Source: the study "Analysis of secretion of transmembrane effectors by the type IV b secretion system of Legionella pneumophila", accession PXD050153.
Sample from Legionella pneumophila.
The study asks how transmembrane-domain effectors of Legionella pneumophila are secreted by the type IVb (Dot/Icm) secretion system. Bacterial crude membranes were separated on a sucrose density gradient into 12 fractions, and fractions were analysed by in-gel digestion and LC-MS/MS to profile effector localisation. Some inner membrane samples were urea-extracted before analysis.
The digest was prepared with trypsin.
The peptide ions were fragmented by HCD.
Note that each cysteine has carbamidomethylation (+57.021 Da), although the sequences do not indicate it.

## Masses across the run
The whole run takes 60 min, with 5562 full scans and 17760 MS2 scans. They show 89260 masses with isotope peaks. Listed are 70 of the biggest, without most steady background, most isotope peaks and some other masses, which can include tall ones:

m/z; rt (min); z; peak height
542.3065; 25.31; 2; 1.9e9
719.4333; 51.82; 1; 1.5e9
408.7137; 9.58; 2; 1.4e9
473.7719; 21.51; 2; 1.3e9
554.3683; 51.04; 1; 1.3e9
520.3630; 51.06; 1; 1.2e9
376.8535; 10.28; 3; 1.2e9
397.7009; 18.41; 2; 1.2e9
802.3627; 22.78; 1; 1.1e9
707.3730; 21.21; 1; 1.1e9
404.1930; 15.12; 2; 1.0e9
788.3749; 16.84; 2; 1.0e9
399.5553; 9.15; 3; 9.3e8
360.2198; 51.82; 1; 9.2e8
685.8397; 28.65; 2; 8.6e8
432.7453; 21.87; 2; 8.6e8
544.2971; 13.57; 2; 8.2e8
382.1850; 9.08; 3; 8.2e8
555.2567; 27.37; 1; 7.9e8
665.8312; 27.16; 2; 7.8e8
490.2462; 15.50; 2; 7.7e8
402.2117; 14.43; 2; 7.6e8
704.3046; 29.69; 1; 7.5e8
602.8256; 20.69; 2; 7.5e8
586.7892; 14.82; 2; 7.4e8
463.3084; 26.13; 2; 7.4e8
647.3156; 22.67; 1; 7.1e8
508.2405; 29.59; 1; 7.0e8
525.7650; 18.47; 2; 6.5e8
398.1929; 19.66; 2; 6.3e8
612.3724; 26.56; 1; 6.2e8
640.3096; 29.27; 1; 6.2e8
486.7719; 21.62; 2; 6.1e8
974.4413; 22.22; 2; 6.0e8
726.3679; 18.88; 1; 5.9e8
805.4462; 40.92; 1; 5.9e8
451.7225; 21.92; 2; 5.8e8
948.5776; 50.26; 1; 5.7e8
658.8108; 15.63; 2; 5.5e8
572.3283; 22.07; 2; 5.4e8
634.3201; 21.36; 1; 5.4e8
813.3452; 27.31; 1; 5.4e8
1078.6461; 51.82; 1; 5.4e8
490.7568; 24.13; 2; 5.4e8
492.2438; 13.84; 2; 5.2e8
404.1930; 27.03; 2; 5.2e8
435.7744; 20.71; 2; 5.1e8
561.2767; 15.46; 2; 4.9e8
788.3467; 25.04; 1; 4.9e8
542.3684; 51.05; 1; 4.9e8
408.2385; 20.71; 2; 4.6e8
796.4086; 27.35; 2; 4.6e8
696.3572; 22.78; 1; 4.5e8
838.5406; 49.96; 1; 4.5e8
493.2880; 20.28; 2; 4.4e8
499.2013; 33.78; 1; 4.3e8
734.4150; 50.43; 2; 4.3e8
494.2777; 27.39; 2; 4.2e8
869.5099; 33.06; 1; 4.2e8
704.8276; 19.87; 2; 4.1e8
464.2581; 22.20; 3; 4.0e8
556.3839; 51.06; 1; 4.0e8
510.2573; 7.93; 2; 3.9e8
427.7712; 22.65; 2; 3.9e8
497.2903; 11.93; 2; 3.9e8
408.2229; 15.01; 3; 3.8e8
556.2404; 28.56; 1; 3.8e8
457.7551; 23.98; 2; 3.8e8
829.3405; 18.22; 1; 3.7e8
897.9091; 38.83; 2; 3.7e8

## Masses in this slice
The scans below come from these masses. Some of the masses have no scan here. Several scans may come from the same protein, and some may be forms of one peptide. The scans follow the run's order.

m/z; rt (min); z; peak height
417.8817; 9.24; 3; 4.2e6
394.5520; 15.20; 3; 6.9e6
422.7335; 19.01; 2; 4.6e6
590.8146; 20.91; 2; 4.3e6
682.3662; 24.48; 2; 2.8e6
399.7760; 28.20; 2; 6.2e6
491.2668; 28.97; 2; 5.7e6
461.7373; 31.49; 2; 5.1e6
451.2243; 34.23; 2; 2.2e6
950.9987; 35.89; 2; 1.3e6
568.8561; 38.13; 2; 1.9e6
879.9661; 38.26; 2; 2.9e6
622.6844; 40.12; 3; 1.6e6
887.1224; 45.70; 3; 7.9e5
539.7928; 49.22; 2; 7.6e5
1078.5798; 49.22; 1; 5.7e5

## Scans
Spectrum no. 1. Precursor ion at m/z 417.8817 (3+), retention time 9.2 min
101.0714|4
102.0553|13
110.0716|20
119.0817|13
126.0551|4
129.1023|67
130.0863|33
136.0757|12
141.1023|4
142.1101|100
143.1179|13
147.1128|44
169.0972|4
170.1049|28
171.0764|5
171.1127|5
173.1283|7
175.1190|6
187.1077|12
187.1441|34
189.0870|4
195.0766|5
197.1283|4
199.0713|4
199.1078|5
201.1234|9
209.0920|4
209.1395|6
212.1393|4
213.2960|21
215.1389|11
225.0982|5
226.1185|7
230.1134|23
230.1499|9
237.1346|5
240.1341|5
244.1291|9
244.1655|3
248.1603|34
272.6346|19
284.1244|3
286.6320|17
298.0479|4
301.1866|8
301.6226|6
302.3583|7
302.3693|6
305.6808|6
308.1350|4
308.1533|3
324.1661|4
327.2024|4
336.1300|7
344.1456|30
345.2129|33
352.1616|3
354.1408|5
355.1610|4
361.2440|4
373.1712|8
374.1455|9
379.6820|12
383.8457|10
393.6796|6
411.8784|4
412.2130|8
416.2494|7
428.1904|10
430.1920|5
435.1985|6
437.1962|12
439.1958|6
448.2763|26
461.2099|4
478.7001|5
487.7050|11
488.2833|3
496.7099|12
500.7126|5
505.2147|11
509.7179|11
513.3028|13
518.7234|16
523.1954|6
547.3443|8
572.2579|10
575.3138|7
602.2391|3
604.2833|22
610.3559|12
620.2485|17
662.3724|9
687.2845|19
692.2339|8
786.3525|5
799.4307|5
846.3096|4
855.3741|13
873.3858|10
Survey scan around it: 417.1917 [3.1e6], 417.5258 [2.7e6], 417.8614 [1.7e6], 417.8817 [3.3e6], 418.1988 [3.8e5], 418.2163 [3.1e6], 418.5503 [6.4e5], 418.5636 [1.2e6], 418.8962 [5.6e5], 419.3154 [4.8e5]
Peak assignments:
a1: 102.0553
immonium H: 110.0716
y1-H2O: 129.1023
y1-NH3: 130.0863
y1: 147.1128
a2: 189.0870
b2-H2O: 199.0713
y2-H2O: 230.1499
y2: 248.1603
b5-H2O²⁺: 286.6320
int(SHV): 324.1661
b3-H2O: 336.1300
b6-H2O²⁺: 344.1456
int(VHD): 352.1616
b3: 354.1408
y3: 361.2440
b7-H2O²⁺: 393.6796
precursor-H2O³⁺: 411.8784
b4-H2O: 435.1985
b8-H2O²⁺: 437.1962
int(HDVS): 439.1958
y4: 448.2763
y5: 547.3443
b5-H2O: 572.2579
y6: 662.3724
b6-H2O: 687.2845
b7-H2O: 786.3525
y7: 799.4307
b8-H2O: 873.3858
Proposed sequence: ESHVHDVSITK - 99%

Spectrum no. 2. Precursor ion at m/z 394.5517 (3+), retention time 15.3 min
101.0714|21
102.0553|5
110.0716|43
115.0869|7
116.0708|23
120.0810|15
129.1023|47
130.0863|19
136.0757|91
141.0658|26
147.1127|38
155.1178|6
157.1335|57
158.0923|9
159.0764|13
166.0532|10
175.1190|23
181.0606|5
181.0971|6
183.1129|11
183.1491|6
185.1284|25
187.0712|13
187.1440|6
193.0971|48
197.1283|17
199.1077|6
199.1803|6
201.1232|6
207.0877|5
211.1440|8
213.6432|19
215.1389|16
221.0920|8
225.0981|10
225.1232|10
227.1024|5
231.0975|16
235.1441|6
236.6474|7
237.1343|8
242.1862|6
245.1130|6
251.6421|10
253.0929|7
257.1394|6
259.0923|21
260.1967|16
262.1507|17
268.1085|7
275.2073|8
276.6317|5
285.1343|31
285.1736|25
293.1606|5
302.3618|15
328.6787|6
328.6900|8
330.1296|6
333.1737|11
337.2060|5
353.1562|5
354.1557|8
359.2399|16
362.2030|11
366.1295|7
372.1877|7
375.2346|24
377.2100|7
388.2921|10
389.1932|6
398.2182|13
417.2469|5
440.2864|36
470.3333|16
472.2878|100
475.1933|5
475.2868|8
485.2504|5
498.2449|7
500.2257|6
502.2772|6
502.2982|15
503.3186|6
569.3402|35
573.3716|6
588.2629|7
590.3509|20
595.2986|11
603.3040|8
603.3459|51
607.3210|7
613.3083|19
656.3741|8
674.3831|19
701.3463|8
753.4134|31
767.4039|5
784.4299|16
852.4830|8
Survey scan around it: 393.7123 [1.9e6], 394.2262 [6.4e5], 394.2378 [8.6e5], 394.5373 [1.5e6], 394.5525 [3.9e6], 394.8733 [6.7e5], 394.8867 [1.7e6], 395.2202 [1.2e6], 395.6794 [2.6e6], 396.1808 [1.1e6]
Peak assignments:
immonium Q: 101.0714
immonium H: 110.0716
immonium F: 120.0810
y1-NH3: 158.0923
y1: 175.1190
y4²⁺: 236.6474
y2: 262.1507
y5²⁺: 285.1736
int(HSQ): 353.1562
y3: 375.2346
b3: 398.2182
y4: 472.2878
b4: 485.2504
int(FHSQ): 500.2257
y5: 569.3402
b5-H2O: 595.2986
b5: 613.3083
y7-NH3: 767.4039
y7: 784.4299
Proposed sequence: IFHSQPPLSR - 99%

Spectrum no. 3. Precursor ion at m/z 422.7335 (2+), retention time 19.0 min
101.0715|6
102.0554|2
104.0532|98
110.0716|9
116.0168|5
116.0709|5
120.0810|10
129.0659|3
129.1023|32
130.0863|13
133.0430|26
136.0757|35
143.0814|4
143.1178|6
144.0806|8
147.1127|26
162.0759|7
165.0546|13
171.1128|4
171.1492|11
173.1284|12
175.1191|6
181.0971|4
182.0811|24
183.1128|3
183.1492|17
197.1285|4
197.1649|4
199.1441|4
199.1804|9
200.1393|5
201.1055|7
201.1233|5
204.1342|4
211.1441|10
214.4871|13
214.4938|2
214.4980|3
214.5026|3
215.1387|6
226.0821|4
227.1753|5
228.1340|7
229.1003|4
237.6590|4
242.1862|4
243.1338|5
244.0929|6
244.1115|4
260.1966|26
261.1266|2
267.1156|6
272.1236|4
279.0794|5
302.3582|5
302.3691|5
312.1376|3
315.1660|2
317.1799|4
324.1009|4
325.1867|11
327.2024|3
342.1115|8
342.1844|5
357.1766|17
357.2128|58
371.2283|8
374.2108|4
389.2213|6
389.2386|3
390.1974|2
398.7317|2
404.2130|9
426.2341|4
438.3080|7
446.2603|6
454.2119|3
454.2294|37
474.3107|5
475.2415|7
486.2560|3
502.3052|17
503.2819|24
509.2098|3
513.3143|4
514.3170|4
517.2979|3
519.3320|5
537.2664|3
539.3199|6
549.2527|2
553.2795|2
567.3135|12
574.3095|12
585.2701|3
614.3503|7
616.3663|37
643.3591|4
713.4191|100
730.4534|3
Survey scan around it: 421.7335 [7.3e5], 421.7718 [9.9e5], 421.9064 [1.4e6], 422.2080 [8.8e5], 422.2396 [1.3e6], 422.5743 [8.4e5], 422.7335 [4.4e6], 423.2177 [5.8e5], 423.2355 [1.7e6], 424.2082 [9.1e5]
Peak assignments:
immonium E: 102.0554
immonium M: 104.0532
y1-H2O: 129.1023
y1-NH3: 130.0863
y1: 147.1127
a2: 201.1055
b2: 229.1003
y2-H2O: 242.1862
y2: 260.1966
int(PLN): 325.1867
b3: 342.1844
int(LNE): 357.1766
y6²⁺: 357.2128
y3-H2O: 371.2283
y3: 389.2386
int(PLNE): 454.2294
y4-NH3: 486.2560
y4: 503.2819
int(PLNEI): 567.3135
b5: 585.2701
y5: 616.3663
y6: 713.4191
Proposed sequence: MPLNEIK - 99%

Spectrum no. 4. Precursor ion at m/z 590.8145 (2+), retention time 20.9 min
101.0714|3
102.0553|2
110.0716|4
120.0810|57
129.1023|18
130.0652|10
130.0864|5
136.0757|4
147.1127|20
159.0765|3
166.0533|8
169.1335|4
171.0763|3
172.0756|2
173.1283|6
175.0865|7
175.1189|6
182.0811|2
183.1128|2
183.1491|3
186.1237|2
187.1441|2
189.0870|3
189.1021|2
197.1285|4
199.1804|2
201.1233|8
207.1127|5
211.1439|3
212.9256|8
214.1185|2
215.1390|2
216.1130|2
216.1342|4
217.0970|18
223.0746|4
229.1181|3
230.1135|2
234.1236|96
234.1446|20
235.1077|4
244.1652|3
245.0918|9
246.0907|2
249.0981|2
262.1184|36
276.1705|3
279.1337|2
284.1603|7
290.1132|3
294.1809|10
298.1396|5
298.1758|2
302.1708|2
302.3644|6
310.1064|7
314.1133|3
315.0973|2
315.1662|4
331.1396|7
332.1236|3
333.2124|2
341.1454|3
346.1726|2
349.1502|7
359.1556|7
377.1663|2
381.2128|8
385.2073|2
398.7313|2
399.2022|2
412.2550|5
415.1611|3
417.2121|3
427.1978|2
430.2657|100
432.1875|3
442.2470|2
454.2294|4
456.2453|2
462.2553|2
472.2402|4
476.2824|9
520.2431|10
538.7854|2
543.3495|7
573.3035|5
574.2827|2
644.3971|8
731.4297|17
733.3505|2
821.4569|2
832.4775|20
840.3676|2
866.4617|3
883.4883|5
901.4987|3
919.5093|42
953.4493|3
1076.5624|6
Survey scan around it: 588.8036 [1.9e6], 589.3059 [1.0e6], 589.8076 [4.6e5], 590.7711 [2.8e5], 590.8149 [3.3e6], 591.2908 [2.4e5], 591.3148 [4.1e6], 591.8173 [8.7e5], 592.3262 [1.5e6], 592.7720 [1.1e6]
Peak assignments:
immonium F: 120.0810
y1-H2O: 129.1023
y1-NH3: 130.0864
y1: 147.1127
int(PV-CO): 169.1335
int(ST-H2O): 171.0763
int(IP-CO): 183.1491
int(TI-CO): 187.1441
int(ST): 189.0870
int(PV): 197.1285
int(FS-CO): 207.1127
int(IP): 211.1439
int(TI): 215.1390
y2-H2O: 216.1342
int(FS-H2O): 217.0970
a2: 234.1236
y2: 234.1446
int(FS): 235.1077
b2-NH3: 245.0918
b2: 262.1184
int(PVS): 284.1603
int(STI): 302.1708
b3-H2O: 331.1396
b3-NH3: 332.1236
y3: 333.2124
b3: 349.1502
int(STST): 377.1663
y4-H2O: 412.2550
y4: 430.2657
b4-H2O: 432.1875
y5: 543.3495
y6: 644.3971
y7: 731.4297
b7-H2O: 733.3505
y8: 832.4775
y9-H2O: 901.4987
y9: 919.5093
Proposed sequence: NFSTSTIPVSK - 99%

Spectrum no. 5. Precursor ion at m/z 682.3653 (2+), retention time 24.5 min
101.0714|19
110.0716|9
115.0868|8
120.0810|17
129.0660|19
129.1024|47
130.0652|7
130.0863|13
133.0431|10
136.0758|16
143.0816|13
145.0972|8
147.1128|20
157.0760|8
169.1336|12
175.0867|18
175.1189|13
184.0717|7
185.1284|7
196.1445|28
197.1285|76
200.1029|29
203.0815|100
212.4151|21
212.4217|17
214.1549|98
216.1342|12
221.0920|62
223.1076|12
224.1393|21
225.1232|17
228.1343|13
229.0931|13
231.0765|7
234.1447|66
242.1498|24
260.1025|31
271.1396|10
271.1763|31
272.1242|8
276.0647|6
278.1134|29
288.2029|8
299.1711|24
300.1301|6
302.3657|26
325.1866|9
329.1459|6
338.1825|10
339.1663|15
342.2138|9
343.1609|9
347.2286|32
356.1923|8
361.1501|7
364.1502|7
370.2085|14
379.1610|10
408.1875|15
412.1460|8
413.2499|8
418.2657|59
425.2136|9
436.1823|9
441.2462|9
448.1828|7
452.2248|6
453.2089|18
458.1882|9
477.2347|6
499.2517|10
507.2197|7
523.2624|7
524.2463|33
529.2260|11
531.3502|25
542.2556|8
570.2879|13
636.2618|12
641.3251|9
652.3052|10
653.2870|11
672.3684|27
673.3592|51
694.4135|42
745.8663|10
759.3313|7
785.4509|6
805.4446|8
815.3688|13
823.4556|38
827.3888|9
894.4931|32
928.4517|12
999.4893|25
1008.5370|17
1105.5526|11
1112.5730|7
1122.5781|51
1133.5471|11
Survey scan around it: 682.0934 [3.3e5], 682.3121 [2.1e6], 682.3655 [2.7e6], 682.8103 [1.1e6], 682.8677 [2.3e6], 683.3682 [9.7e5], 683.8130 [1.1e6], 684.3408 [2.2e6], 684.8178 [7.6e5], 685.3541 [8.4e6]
Peak assignments:
a1: 101.0714
y1-H2O: 129.1024
y1-NH3: 130.0863
immonium Y: 136.0758
y1: 147.1128
int(IA): 185.1284
a2: 214.1549
y2-H2O: 216.1342
b2-H2O: 224.1393
b2-NH3: 225.1232
int(IN): 228.1343
int(NN): 229.0931
y2: 234.1447
b2: 242.1498
int(NNA): 300.1301
b3-H2O: 338.1825
b3-NH3: 339.1663
y3: 347.2286
b3: 356.1923
int(AEY): 364.1502
y4: 418.2657
b4-H2O: 452.2248
b4-NH3: 453.2089
int(AEYI): 477.2347
b5-H2O: 523.2624
b5-NH3: 524.2463
y5: 531.3502
b6-H2O: 652.3052
b6-NH3: 653.2870
precursor-H2O²⁺: 673.3592
y6: 694.4135
y7-H2O: 805.4446
b7-H2O: 815.3688
y7: 823.4556
y8: 894.4931
b8-H2O: 928.4517
b9-H2O: 999.4893
y9: 1008.5370
y10-NH3: 1105.5526
b10-H2O: 1112.5730
y10: 1122.5781
Proposed sequence: QINNAEYIALSK - 99%

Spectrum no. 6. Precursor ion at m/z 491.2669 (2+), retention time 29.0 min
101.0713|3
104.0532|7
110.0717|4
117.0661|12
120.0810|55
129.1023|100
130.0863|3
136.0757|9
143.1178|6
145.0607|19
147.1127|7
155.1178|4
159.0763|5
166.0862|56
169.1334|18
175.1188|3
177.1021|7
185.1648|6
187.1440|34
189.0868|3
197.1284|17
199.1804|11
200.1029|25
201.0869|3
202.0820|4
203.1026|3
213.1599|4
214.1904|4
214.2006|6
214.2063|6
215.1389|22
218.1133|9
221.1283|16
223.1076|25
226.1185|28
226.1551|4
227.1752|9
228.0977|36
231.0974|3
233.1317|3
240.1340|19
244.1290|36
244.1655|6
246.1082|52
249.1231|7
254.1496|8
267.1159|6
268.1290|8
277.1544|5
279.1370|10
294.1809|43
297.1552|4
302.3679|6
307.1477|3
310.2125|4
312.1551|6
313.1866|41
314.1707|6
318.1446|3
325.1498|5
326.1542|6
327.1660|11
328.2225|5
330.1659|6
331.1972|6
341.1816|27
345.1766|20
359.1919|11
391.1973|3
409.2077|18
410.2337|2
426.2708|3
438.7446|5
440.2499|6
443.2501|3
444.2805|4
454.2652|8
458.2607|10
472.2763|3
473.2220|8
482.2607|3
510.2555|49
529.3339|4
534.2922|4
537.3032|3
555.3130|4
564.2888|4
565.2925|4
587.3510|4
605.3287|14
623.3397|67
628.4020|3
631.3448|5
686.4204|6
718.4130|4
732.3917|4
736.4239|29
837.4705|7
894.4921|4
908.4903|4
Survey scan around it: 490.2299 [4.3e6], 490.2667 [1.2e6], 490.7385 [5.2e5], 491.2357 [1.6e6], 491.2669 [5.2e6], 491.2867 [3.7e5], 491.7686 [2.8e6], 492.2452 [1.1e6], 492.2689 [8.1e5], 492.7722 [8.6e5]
Peak assignments:
a2: 117.0661
immonium F: 120.0810
b2: 145.0607
int(GT): 159.0763
y1: 166.0862
int(TL-CO): 187.1440
int(TL-H2O): 197.1284
int(LL-CO): 199.1804
int(TL): 215.1389
a3: 218.1133
int(LL): 227.1752
b3-H2O: 228.0977
int(DK): 244.1290
b3: 246.1082
y2-NH3: 277.1544
y2: 294.1809
int(TLL-H2O): 310.2125
int(LTD-H2O): 312.1551
int(TDK-H2O): 327.1660
int(TLL): 328.2225
int(LTD): 330.1659
a4: 331.1972
b4-H2O: 341.1816
int(TDK): 345.1766
b4: 359.1919
y3-H2O: 391.1973
y3: 409.2077
y7-H2O²⁺: 410.2337
y8-H2O²⁺: 438.7446
int(LLTD): 443.2501
a5: 444.2805
b5-H2O: 454.2652
int(LTDK): 458.2607
b5: 472.2763
precursor-H2O²⁺: 482.2607
y4: 510.2555
b6-H2O: 555.3130
y5-H2O: 605.3287
y5: 623.3397
y6-H2O: 718.4130
y6: 736.4239
y7: 837.4705
y8: 894.4921
Proposed sequence: SGTLLTDKF - 99%

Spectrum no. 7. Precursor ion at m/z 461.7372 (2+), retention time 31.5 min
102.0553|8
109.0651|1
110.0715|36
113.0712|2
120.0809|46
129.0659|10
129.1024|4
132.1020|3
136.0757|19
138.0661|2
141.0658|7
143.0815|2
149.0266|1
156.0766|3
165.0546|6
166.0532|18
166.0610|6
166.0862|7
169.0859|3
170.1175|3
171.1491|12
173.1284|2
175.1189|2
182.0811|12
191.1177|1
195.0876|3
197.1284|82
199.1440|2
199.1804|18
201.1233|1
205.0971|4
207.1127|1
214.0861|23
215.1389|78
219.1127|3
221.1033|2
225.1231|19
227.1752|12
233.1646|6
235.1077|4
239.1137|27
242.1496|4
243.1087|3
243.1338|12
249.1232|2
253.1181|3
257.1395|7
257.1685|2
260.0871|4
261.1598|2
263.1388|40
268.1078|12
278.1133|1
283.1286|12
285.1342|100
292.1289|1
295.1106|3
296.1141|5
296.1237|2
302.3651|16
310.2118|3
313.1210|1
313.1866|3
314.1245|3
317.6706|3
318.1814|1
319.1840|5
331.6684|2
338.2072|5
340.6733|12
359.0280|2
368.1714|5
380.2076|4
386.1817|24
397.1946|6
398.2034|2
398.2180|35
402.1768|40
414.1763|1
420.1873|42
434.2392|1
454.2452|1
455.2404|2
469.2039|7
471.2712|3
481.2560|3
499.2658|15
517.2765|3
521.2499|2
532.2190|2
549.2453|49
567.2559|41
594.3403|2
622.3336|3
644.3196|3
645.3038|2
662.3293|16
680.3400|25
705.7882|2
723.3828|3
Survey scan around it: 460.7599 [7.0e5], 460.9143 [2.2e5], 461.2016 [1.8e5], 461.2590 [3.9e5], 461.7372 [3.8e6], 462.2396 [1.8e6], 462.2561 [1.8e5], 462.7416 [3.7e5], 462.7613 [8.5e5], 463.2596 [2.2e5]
Peak assignments:
a1: 102.0553
immonium H: 110.0715
immonium F: 120.0809
immonium Y: 136.0757
y1: 182.0811
int(LL-CO): 199.1804
a2: 215.1389
int(HT-H2O): 221.1033
b2-H2O: 225.1231
int(LL): 227.1752
int(LF-CO): 233.1646
int(HT): 239.1137
b2: 243.1338
int(FH-CO): 257.1395
int(LF): 261.1598
y2: 283.1286
int(FH): 285.1342
y5-H2O²⁺: 331.6684
b3-H2O: 338.2072
y5²⁺: 340.6733
int(FHT-H2O): 368.1714
int(FHT): 386.1817
int(LFH): 398.2180
y3-H2O: 402.1768
y3: 420.1873
int(LFHT): 499.2658
y4-H2O: 549.2453
y4: 567.2559
b5-H2O: 622.3336
y5-H2O: 662.3293
y5: 680.3400
b6-H2O: 723.3828
Proposed sequence: ELLFHTY - 98%

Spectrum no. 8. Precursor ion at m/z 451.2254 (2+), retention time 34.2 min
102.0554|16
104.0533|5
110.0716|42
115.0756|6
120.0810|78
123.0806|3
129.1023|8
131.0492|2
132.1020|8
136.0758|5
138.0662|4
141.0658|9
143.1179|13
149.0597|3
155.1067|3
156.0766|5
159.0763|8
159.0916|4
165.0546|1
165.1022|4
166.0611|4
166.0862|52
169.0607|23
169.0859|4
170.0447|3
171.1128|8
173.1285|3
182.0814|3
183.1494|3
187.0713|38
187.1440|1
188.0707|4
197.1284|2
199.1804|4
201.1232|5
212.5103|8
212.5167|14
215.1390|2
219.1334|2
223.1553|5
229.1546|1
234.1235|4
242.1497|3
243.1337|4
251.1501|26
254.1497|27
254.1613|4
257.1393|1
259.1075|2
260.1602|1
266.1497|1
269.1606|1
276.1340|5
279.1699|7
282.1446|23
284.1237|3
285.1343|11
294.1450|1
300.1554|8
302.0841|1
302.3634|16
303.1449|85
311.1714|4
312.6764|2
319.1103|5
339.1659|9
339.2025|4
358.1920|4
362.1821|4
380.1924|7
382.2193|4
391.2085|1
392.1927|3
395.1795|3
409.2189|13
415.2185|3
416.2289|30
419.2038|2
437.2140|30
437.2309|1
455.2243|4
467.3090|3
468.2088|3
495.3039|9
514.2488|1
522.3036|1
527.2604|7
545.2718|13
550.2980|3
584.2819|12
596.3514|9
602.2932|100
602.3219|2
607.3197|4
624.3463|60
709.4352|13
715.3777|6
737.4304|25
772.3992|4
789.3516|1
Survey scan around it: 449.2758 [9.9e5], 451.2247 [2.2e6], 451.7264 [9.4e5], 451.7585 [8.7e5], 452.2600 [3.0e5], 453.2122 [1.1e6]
Peak assignments:
a1: 102.0554
immonium H: 110.0716
immonium F: 120.0810
int(GL-CO): 143.1179
a2: 159.0763
y1: 166.0862
b2-H2O: 169.0607
int(GL): 171.1128
b2: 187.0713
int(EI-CO): 215.1390
int(IH-CO): 223.1553
int(EI): 243.1337
int(IH): 251.1501
b3-H2O: 282.1446
y2-H2O: 285.1343
b3: 300.1554
y2: 303.1449
b4-H2O: 339.1659
y6²⁺: 358.1920
int(EIH-H2O): 362.1821
int(EIH): 380.1924
y3: 416.2289
int(GEIH): 437.2140
b5-H2O: 468.2088
y4-H2O: 527.2604
y4: 545.2718
y5-H2O: 584.2819
y5: 602.2932
y6: 715.3777
y7: 772.3992
Proposed sequence: EGLGEIHF - 99%

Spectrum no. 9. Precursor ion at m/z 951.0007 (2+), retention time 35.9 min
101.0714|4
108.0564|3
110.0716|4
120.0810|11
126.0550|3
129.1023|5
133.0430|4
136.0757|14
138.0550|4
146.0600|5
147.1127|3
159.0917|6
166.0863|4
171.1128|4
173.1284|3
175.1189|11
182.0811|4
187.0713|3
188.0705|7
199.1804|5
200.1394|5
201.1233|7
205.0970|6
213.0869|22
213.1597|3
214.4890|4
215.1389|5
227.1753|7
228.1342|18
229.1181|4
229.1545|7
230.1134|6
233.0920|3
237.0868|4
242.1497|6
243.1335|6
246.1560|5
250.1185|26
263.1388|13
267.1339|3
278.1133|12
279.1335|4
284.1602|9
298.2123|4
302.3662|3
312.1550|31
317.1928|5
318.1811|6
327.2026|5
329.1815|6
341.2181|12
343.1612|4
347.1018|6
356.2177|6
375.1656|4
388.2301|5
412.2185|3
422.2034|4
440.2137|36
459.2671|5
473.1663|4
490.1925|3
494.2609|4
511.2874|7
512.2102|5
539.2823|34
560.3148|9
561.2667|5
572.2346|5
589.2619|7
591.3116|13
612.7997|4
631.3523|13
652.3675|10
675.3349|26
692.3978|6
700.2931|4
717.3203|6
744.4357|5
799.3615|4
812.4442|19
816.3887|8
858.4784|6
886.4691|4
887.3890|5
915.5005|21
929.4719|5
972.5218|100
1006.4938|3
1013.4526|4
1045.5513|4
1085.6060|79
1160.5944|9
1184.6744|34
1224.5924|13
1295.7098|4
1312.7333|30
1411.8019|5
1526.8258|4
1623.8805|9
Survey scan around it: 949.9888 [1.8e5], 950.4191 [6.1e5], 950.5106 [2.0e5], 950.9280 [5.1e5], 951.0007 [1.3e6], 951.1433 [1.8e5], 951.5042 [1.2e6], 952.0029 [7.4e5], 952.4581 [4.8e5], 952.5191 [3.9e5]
Peak assignments:
immonium Q: 101.0714
immonium Y: 136.0757
int(IG): 171.1128
y1: 175.1189
int(VQ-CO): 200.1394
int(PD): 213.0869
int(VI): 213.1597
int(VQ): 228.1342
y2: 246.1560
a2: 250.1185
b2: 278.1133
int(PDV): 312.1550
y3: 317.1928
int(VQV): 327.2026
int(QVI): 341.2181
int(DVQ): 343.1612
b3: 375.1656
y4: 388.2301
int(PDVQ): 440.2137
y5: 459.2671
b4-NH3: 473.1663
b4: 490.1925
int(PDVQV): 539.2823
y6: 560.3148
a5: 561.2667
b5-NH3: 572.2346
b5: 589.2619
y7: 631.3523
int(PDVQVI): 652.3675
b6-NH3: 700.2931
b6: 717.3203
y8: 744.4357
b7-NH3: 799.3615
y17²⁺: 812.4442
b7: 816.3887
y9: 858.4784
y10: 915.5005
b8: 929.4719
y11: 972.5218
y12: 1085.6060
y13: 1184.6744
y14-NH3: 1295.7098
y14: 1312.7333
y15: 1411.8019
y16: 1526.8258
y17: 1623.8805
Proposed sequence: NYPDVQVIGGNIATAAAAR - 99%

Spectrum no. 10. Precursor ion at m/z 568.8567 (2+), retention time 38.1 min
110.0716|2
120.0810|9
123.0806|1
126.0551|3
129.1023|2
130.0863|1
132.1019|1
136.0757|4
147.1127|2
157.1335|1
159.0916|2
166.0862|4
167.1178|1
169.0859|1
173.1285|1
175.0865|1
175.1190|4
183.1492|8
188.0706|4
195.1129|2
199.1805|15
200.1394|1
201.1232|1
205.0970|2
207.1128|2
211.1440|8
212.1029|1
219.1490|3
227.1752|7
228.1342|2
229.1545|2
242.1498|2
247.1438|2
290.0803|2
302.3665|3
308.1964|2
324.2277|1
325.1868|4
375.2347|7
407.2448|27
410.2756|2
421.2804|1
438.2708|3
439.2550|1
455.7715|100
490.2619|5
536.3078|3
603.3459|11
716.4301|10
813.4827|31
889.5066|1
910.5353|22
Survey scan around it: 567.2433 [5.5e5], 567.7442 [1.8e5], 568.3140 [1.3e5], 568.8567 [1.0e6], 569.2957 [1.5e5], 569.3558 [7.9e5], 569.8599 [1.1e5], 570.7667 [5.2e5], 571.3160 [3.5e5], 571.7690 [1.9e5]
Peak assignments:
int(PP-CO): 167.1178
int(TV-CO): 173.1285
y1: 175.1190
int(LP-CO): 183.1492
int(PP): 195.1129
a2: 199.1805
int(TV): 201.1232
int(LP): 211.1440
b2: 227.1752
int(LPP): 308.1964
b3: 324.2277
y3: 375.2347
y7²⁺: 407.2448
b4: 421.2804
int(PLID): 439.2550
y8²⁺: 455.7715
y4: 490.2619
int(PPLID): 536.3078
y5: 603.3459
y6: 716.4301
y7: 813.4827
y8: 910.5353
Proposed sequence: LLPPLIDTVR - 99%

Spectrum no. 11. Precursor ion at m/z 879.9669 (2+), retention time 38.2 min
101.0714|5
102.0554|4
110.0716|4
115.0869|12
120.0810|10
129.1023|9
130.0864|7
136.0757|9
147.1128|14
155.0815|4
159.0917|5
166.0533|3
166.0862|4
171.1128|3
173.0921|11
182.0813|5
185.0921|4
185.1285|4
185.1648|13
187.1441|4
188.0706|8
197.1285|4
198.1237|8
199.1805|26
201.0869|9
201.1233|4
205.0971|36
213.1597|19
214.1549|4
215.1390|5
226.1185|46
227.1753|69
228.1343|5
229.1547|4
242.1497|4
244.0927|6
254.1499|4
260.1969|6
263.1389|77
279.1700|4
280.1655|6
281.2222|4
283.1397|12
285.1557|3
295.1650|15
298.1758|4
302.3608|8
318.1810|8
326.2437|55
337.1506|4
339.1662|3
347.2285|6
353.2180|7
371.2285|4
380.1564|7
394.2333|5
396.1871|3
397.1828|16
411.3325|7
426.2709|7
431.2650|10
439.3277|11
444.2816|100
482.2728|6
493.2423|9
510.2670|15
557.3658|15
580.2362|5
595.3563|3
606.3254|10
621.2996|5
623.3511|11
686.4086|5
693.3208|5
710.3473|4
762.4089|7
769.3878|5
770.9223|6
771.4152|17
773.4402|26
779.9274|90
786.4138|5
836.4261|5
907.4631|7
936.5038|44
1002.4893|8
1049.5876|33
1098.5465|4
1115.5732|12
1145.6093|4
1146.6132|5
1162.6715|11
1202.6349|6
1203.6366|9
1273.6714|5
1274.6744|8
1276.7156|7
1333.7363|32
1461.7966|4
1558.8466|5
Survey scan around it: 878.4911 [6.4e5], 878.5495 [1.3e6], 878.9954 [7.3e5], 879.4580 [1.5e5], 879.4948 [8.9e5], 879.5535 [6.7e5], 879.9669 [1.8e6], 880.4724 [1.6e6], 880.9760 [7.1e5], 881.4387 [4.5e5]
Peak assignments:
immonium Q: 101.0714
immonium E: 102.0554
y1-H2O: 129.1023
y1-NH3: 130.0864
immonium Y: 136.0757
y1: 147.1128
a2: 173.0921
b2: 201.0869
y2: 260.1969
int(IPS-H2O): 280.1655
int(PQG): 283.1397
int(GNL): 285.1557
int(IPS): 298.1758
y3: 347.2285
int(PQGN): 397.1828
y4-H2O: 426.2709
y4: 444.2816
int(PQGNL): 510.2670
y5: 557.3658
b6-NH3: 580.2362
int(PQGNLL): 623.3511
y6: 686.4086
b7-NH3: 693.3208
b7: 710.3473
y14-H2O²⁺: 770.9223
y14-NH3²⁺: 771.4152
y7: 773.4402
y14²⁺: 779.9274
y8: 936.5038
y9: 1049.5876
y10: 1162.6715
y11: 1276.7156
y12: 1333.7363
y13: 1461.7966
y14: 1558.8466
Proposed sequence: AEPQGNLLYSEIPSIK - 99%

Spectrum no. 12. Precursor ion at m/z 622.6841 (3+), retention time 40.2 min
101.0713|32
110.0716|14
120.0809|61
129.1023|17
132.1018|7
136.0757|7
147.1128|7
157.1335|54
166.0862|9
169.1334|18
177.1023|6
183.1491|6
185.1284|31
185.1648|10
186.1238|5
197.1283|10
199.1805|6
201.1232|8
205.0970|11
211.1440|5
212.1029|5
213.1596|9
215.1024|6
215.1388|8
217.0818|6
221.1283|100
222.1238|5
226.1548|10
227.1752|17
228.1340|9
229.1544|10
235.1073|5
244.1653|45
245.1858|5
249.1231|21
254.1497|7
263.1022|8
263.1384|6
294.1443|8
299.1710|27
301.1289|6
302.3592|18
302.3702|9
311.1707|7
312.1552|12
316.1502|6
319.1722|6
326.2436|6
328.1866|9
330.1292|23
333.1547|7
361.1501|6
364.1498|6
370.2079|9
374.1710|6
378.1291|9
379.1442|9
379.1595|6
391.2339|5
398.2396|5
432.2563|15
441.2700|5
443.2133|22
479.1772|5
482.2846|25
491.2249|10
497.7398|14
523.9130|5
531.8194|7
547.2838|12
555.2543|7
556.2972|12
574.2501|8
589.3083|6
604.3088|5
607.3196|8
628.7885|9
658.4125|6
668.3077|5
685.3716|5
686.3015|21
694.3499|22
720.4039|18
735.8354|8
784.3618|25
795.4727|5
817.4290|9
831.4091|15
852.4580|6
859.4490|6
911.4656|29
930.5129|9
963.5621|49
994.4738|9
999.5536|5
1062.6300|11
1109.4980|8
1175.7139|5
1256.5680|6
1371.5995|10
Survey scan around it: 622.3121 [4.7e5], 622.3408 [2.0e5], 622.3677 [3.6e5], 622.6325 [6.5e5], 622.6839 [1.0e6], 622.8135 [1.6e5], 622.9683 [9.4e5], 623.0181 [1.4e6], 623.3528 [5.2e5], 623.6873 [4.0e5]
Peak assignments:
immonium H: 110.0716
immonium F: 120.0809
y1-H2O: 129.1023
y1: 147.1128
a2: 221.1283
y2-H2O: 226.1548
y2: 244.1653
b2: 249.1231
int(VLL): 326.2436
int(DVL): 328.1866
int(DDV): 330.1292
b3: 364.1498
int(FDD): 378.1291
y7²⁺: 398.2396
int(DVLL): 441.2700
int(DDVL): 443.2133
b4: 479.1772
y9²⁺: 482.2846
y10²⁺: 531.8194
int(PAHSTI): 607.3196
y6: 658.4125
y7: 795.4727
y9: 963.5621
y10: 1062.6300
y11: 1175.7139
Proposed sequence: TFDDVLLVPAHSTILPK - 99%

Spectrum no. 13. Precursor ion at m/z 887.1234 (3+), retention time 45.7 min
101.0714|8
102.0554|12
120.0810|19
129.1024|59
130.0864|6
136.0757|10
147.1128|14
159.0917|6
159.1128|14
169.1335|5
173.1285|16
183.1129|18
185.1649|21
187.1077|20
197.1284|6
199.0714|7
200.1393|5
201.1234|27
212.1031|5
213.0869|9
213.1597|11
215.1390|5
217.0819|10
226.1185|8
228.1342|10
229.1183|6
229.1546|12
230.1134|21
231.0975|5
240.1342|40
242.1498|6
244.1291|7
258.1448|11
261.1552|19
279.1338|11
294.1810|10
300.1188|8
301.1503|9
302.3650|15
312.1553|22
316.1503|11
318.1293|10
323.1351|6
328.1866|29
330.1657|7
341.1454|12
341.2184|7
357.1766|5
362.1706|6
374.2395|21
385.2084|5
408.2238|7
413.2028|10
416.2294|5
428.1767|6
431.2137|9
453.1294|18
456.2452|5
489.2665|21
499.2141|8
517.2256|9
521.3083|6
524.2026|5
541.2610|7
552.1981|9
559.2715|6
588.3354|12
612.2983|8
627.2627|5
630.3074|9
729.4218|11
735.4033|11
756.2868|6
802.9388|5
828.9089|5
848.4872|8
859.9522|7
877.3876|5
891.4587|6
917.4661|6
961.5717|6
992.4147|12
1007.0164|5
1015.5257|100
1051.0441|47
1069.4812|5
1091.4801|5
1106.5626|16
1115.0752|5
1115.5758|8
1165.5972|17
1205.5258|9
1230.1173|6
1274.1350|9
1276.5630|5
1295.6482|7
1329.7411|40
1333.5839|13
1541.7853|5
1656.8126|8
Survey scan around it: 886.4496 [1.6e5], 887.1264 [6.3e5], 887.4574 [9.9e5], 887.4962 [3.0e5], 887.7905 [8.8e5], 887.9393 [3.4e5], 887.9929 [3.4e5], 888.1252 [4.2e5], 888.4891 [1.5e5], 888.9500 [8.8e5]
Peak assignments:
immonium Q: 101.0714
immonium E: 102.0554
immonium F: 120.0810
y1-H2O: 129.1024
y1-NH3: 130.0864
y1: 147.1128
int(PV-CO): 169.1335
a2: 173.1285
b2-H2O: 183.1129
int(PV): 197.1284
int(SE-H2O): 199.0714
int(LN-CO): 200.1393
b2: 201.1234
int(TQ-H2O): 212.1031
int(ET-H2O): 213.0869
int(SE): 217.0819
int(LN): 228.1342
int(DI): 229.1183
int(TQ): 230.1134
int(ET): 231.0975
y2-NH3: 244.1291
y2: 261.1552
int(SET-H2O): 300.1188
int(TQA): 301.1503
b3-H2O: 312.1553
int(SET): 318.1293
int(VDL): 328.1866
b3: 330.1657
int(FVD): 362.1706
y3: 374.2395
b4-H2O: 413.2028
y7-NH3²⁺: 416.2294
b4: 431.2137
y4: 489.2665
b5-H2O: 541.2610
b5: 559.2715
y5: 588.3354
b6-H2O: 612.2983
b6: 630.3074
y6: 735.4033
y7: 848.4872
y14²⁺: 859.9522
y15²⁺: 917.4661
y8: 961.5717
y17-NH3²⁺: 1007.0164
y17²⁺: 1015.5257
y18²⁺: 1051.0441
y19-NH3²⁺: 1106.5626
y19²⁺: 1115.0752
y19²⁺ isotope: 1115.5758
y20²⁺: 1165.5972
y21²⁺: 1230.1173
Proposed sequence: LSETQAPVDDEIREDILFVDLNK - 99%
Looks chimeric with: SVEKPIQDLLELNFK (2+), giving b2 187.1077, y2 294.1810, b3 316.1503, y3 408.2238, y4 521.3083, y11 1329.7411

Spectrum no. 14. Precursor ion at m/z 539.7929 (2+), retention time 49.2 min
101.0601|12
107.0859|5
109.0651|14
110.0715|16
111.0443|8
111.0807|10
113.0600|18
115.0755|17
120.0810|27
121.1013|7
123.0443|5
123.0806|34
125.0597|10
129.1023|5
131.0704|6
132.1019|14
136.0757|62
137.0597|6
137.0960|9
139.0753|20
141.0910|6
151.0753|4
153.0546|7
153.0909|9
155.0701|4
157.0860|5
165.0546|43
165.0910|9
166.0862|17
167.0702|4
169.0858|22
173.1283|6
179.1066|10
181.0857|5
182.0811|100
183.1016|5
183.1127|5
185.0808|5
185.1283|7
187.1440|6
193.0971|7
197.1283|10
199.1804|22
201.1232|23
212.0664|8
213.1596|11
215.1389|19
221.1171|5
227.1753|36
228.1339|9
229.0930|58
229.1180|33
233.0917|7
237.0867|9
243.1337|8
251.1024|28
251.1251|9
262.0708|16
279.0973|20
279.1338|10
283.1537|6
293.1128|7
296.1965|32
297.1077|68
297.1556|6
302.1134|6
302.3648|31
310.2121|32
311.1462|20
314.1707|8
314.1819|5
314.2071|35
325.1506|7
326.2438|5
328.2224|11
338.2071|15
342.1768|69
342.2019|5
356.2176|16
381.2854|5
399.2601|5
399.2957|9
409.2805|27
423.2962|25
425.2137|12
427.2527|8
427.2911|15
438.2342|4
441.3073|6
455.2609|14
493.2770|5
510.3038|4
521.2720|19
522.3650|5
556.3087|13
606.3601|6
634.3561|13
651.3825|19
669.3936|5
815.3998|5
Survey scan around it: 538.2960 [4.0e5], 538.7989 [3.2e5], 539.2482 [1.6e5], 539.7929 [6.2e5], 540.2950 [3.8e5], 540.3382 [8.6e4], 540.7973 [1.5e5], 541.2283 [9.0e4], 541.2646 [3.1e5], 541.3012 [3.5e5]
Peak assignments:
immonium Y: 136.0757
y1: 182.0811
b2-NH3: 212.0664
b2: 229.0930
y2-H2O: 279.0973
y2: 297.1077
int(ILT-H2O): 310.2121
a3: 314.1819
b3-NH3: 325.1506
int(ILT): 328.2224
b3: 342.1768
int(IID): 342.2019
b4-NH3: 438.2342
int(ILTI): 441.3073
b4: 455.2609
b5: 556.3087
b6-H2O: 651.3825
b6: 669.3936
Proposed sequence: NNILTIIDY - 99%

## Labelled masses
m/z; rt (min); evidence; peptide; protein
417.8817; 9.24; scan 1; ESHVHDVSITK; guaB
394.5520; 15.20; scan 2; IFHSQPPLSR; Murein L,D-transpeptidase catalytic domain family protein (A0AAN5PI02)
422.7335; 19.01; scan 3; MPLNEIK; Murein L,D-transpeptidase catalytic domain family protein (A0AAN5PI02)
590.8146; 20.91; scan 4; NFSTSTIPVSK; Murein L,D-transpeptidase catalytic domain family protein (A0AAN5PI02)
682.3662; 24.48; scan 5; QINNAEYIALSK; Murein L,D-transpeptidase catalytic domain family protein (A0AAN5PI02)
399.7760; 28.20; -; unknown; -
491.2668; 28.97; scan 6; SGTLLTDKF; Murein L,D-transpeptidase catalytic domain family protein (A0AAN5PI02)
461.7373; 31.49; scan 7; ELLFHTY; Murein L,D-transpeptidase catalytic domain family protein (A0AAN5PI02)
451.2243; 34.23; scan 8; EGLGEIHF; Murein L,D-transpeptidase catalytic domain family protein (A0AAN5PI02)
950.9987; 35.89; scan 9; NYPDVQVIGGNIATAAAAR; guaB
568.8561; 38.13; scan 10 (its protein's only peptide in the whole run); LLPPLIDTVR; Phospho-2-dehydro-3-deoxyheptonate aldolase (A0AAP3MCB9) (rests on one peptide)
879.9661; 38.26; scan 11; AEPQGNLLYSEIPSIK; Murein L,D-transpeptidase catalytic domain family protein (A0AAN5PI02)
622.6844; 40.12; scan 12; TFDDVLLVPAHSTILPK; guaB
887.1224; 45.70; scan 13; LSETQAPVDDEIREDILFVDLNK; Murein L,D-transpeptidase catalytic domain family protein (A0AAN5PI02)
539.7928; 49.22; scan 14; NNILTIIDY; Murein L,D-transpeptidase catalytic domain family protein (A0AAN5PI02)
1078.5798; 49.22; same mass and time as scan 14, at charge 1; NNILTIIDY; Murein L,D-transpeptidase catalytic domain family protein (A0AAN5PI02)

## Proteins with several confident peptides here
- Scans 1, 9 and 12: 3 peptides of Inosine-5'-monophosphate dehydrogenase (guaB, A0A2S6EYA9). These scans cover residues 11-27, 267-285 and 471-481 of its 490 residues.
- Scans 2, 3, 4, 5, 6, 7, 8, 11, 13 and 14: 10 peptides of Murein L,D-transpeptidase catalytic domain family protein (JBJ86_10555, A0AAN5PI02). These scans cover residues 15-48, 81-89, 107-113, 120-128, 251-273, 294-303, 308-319 and 332-339 of its 407 residues.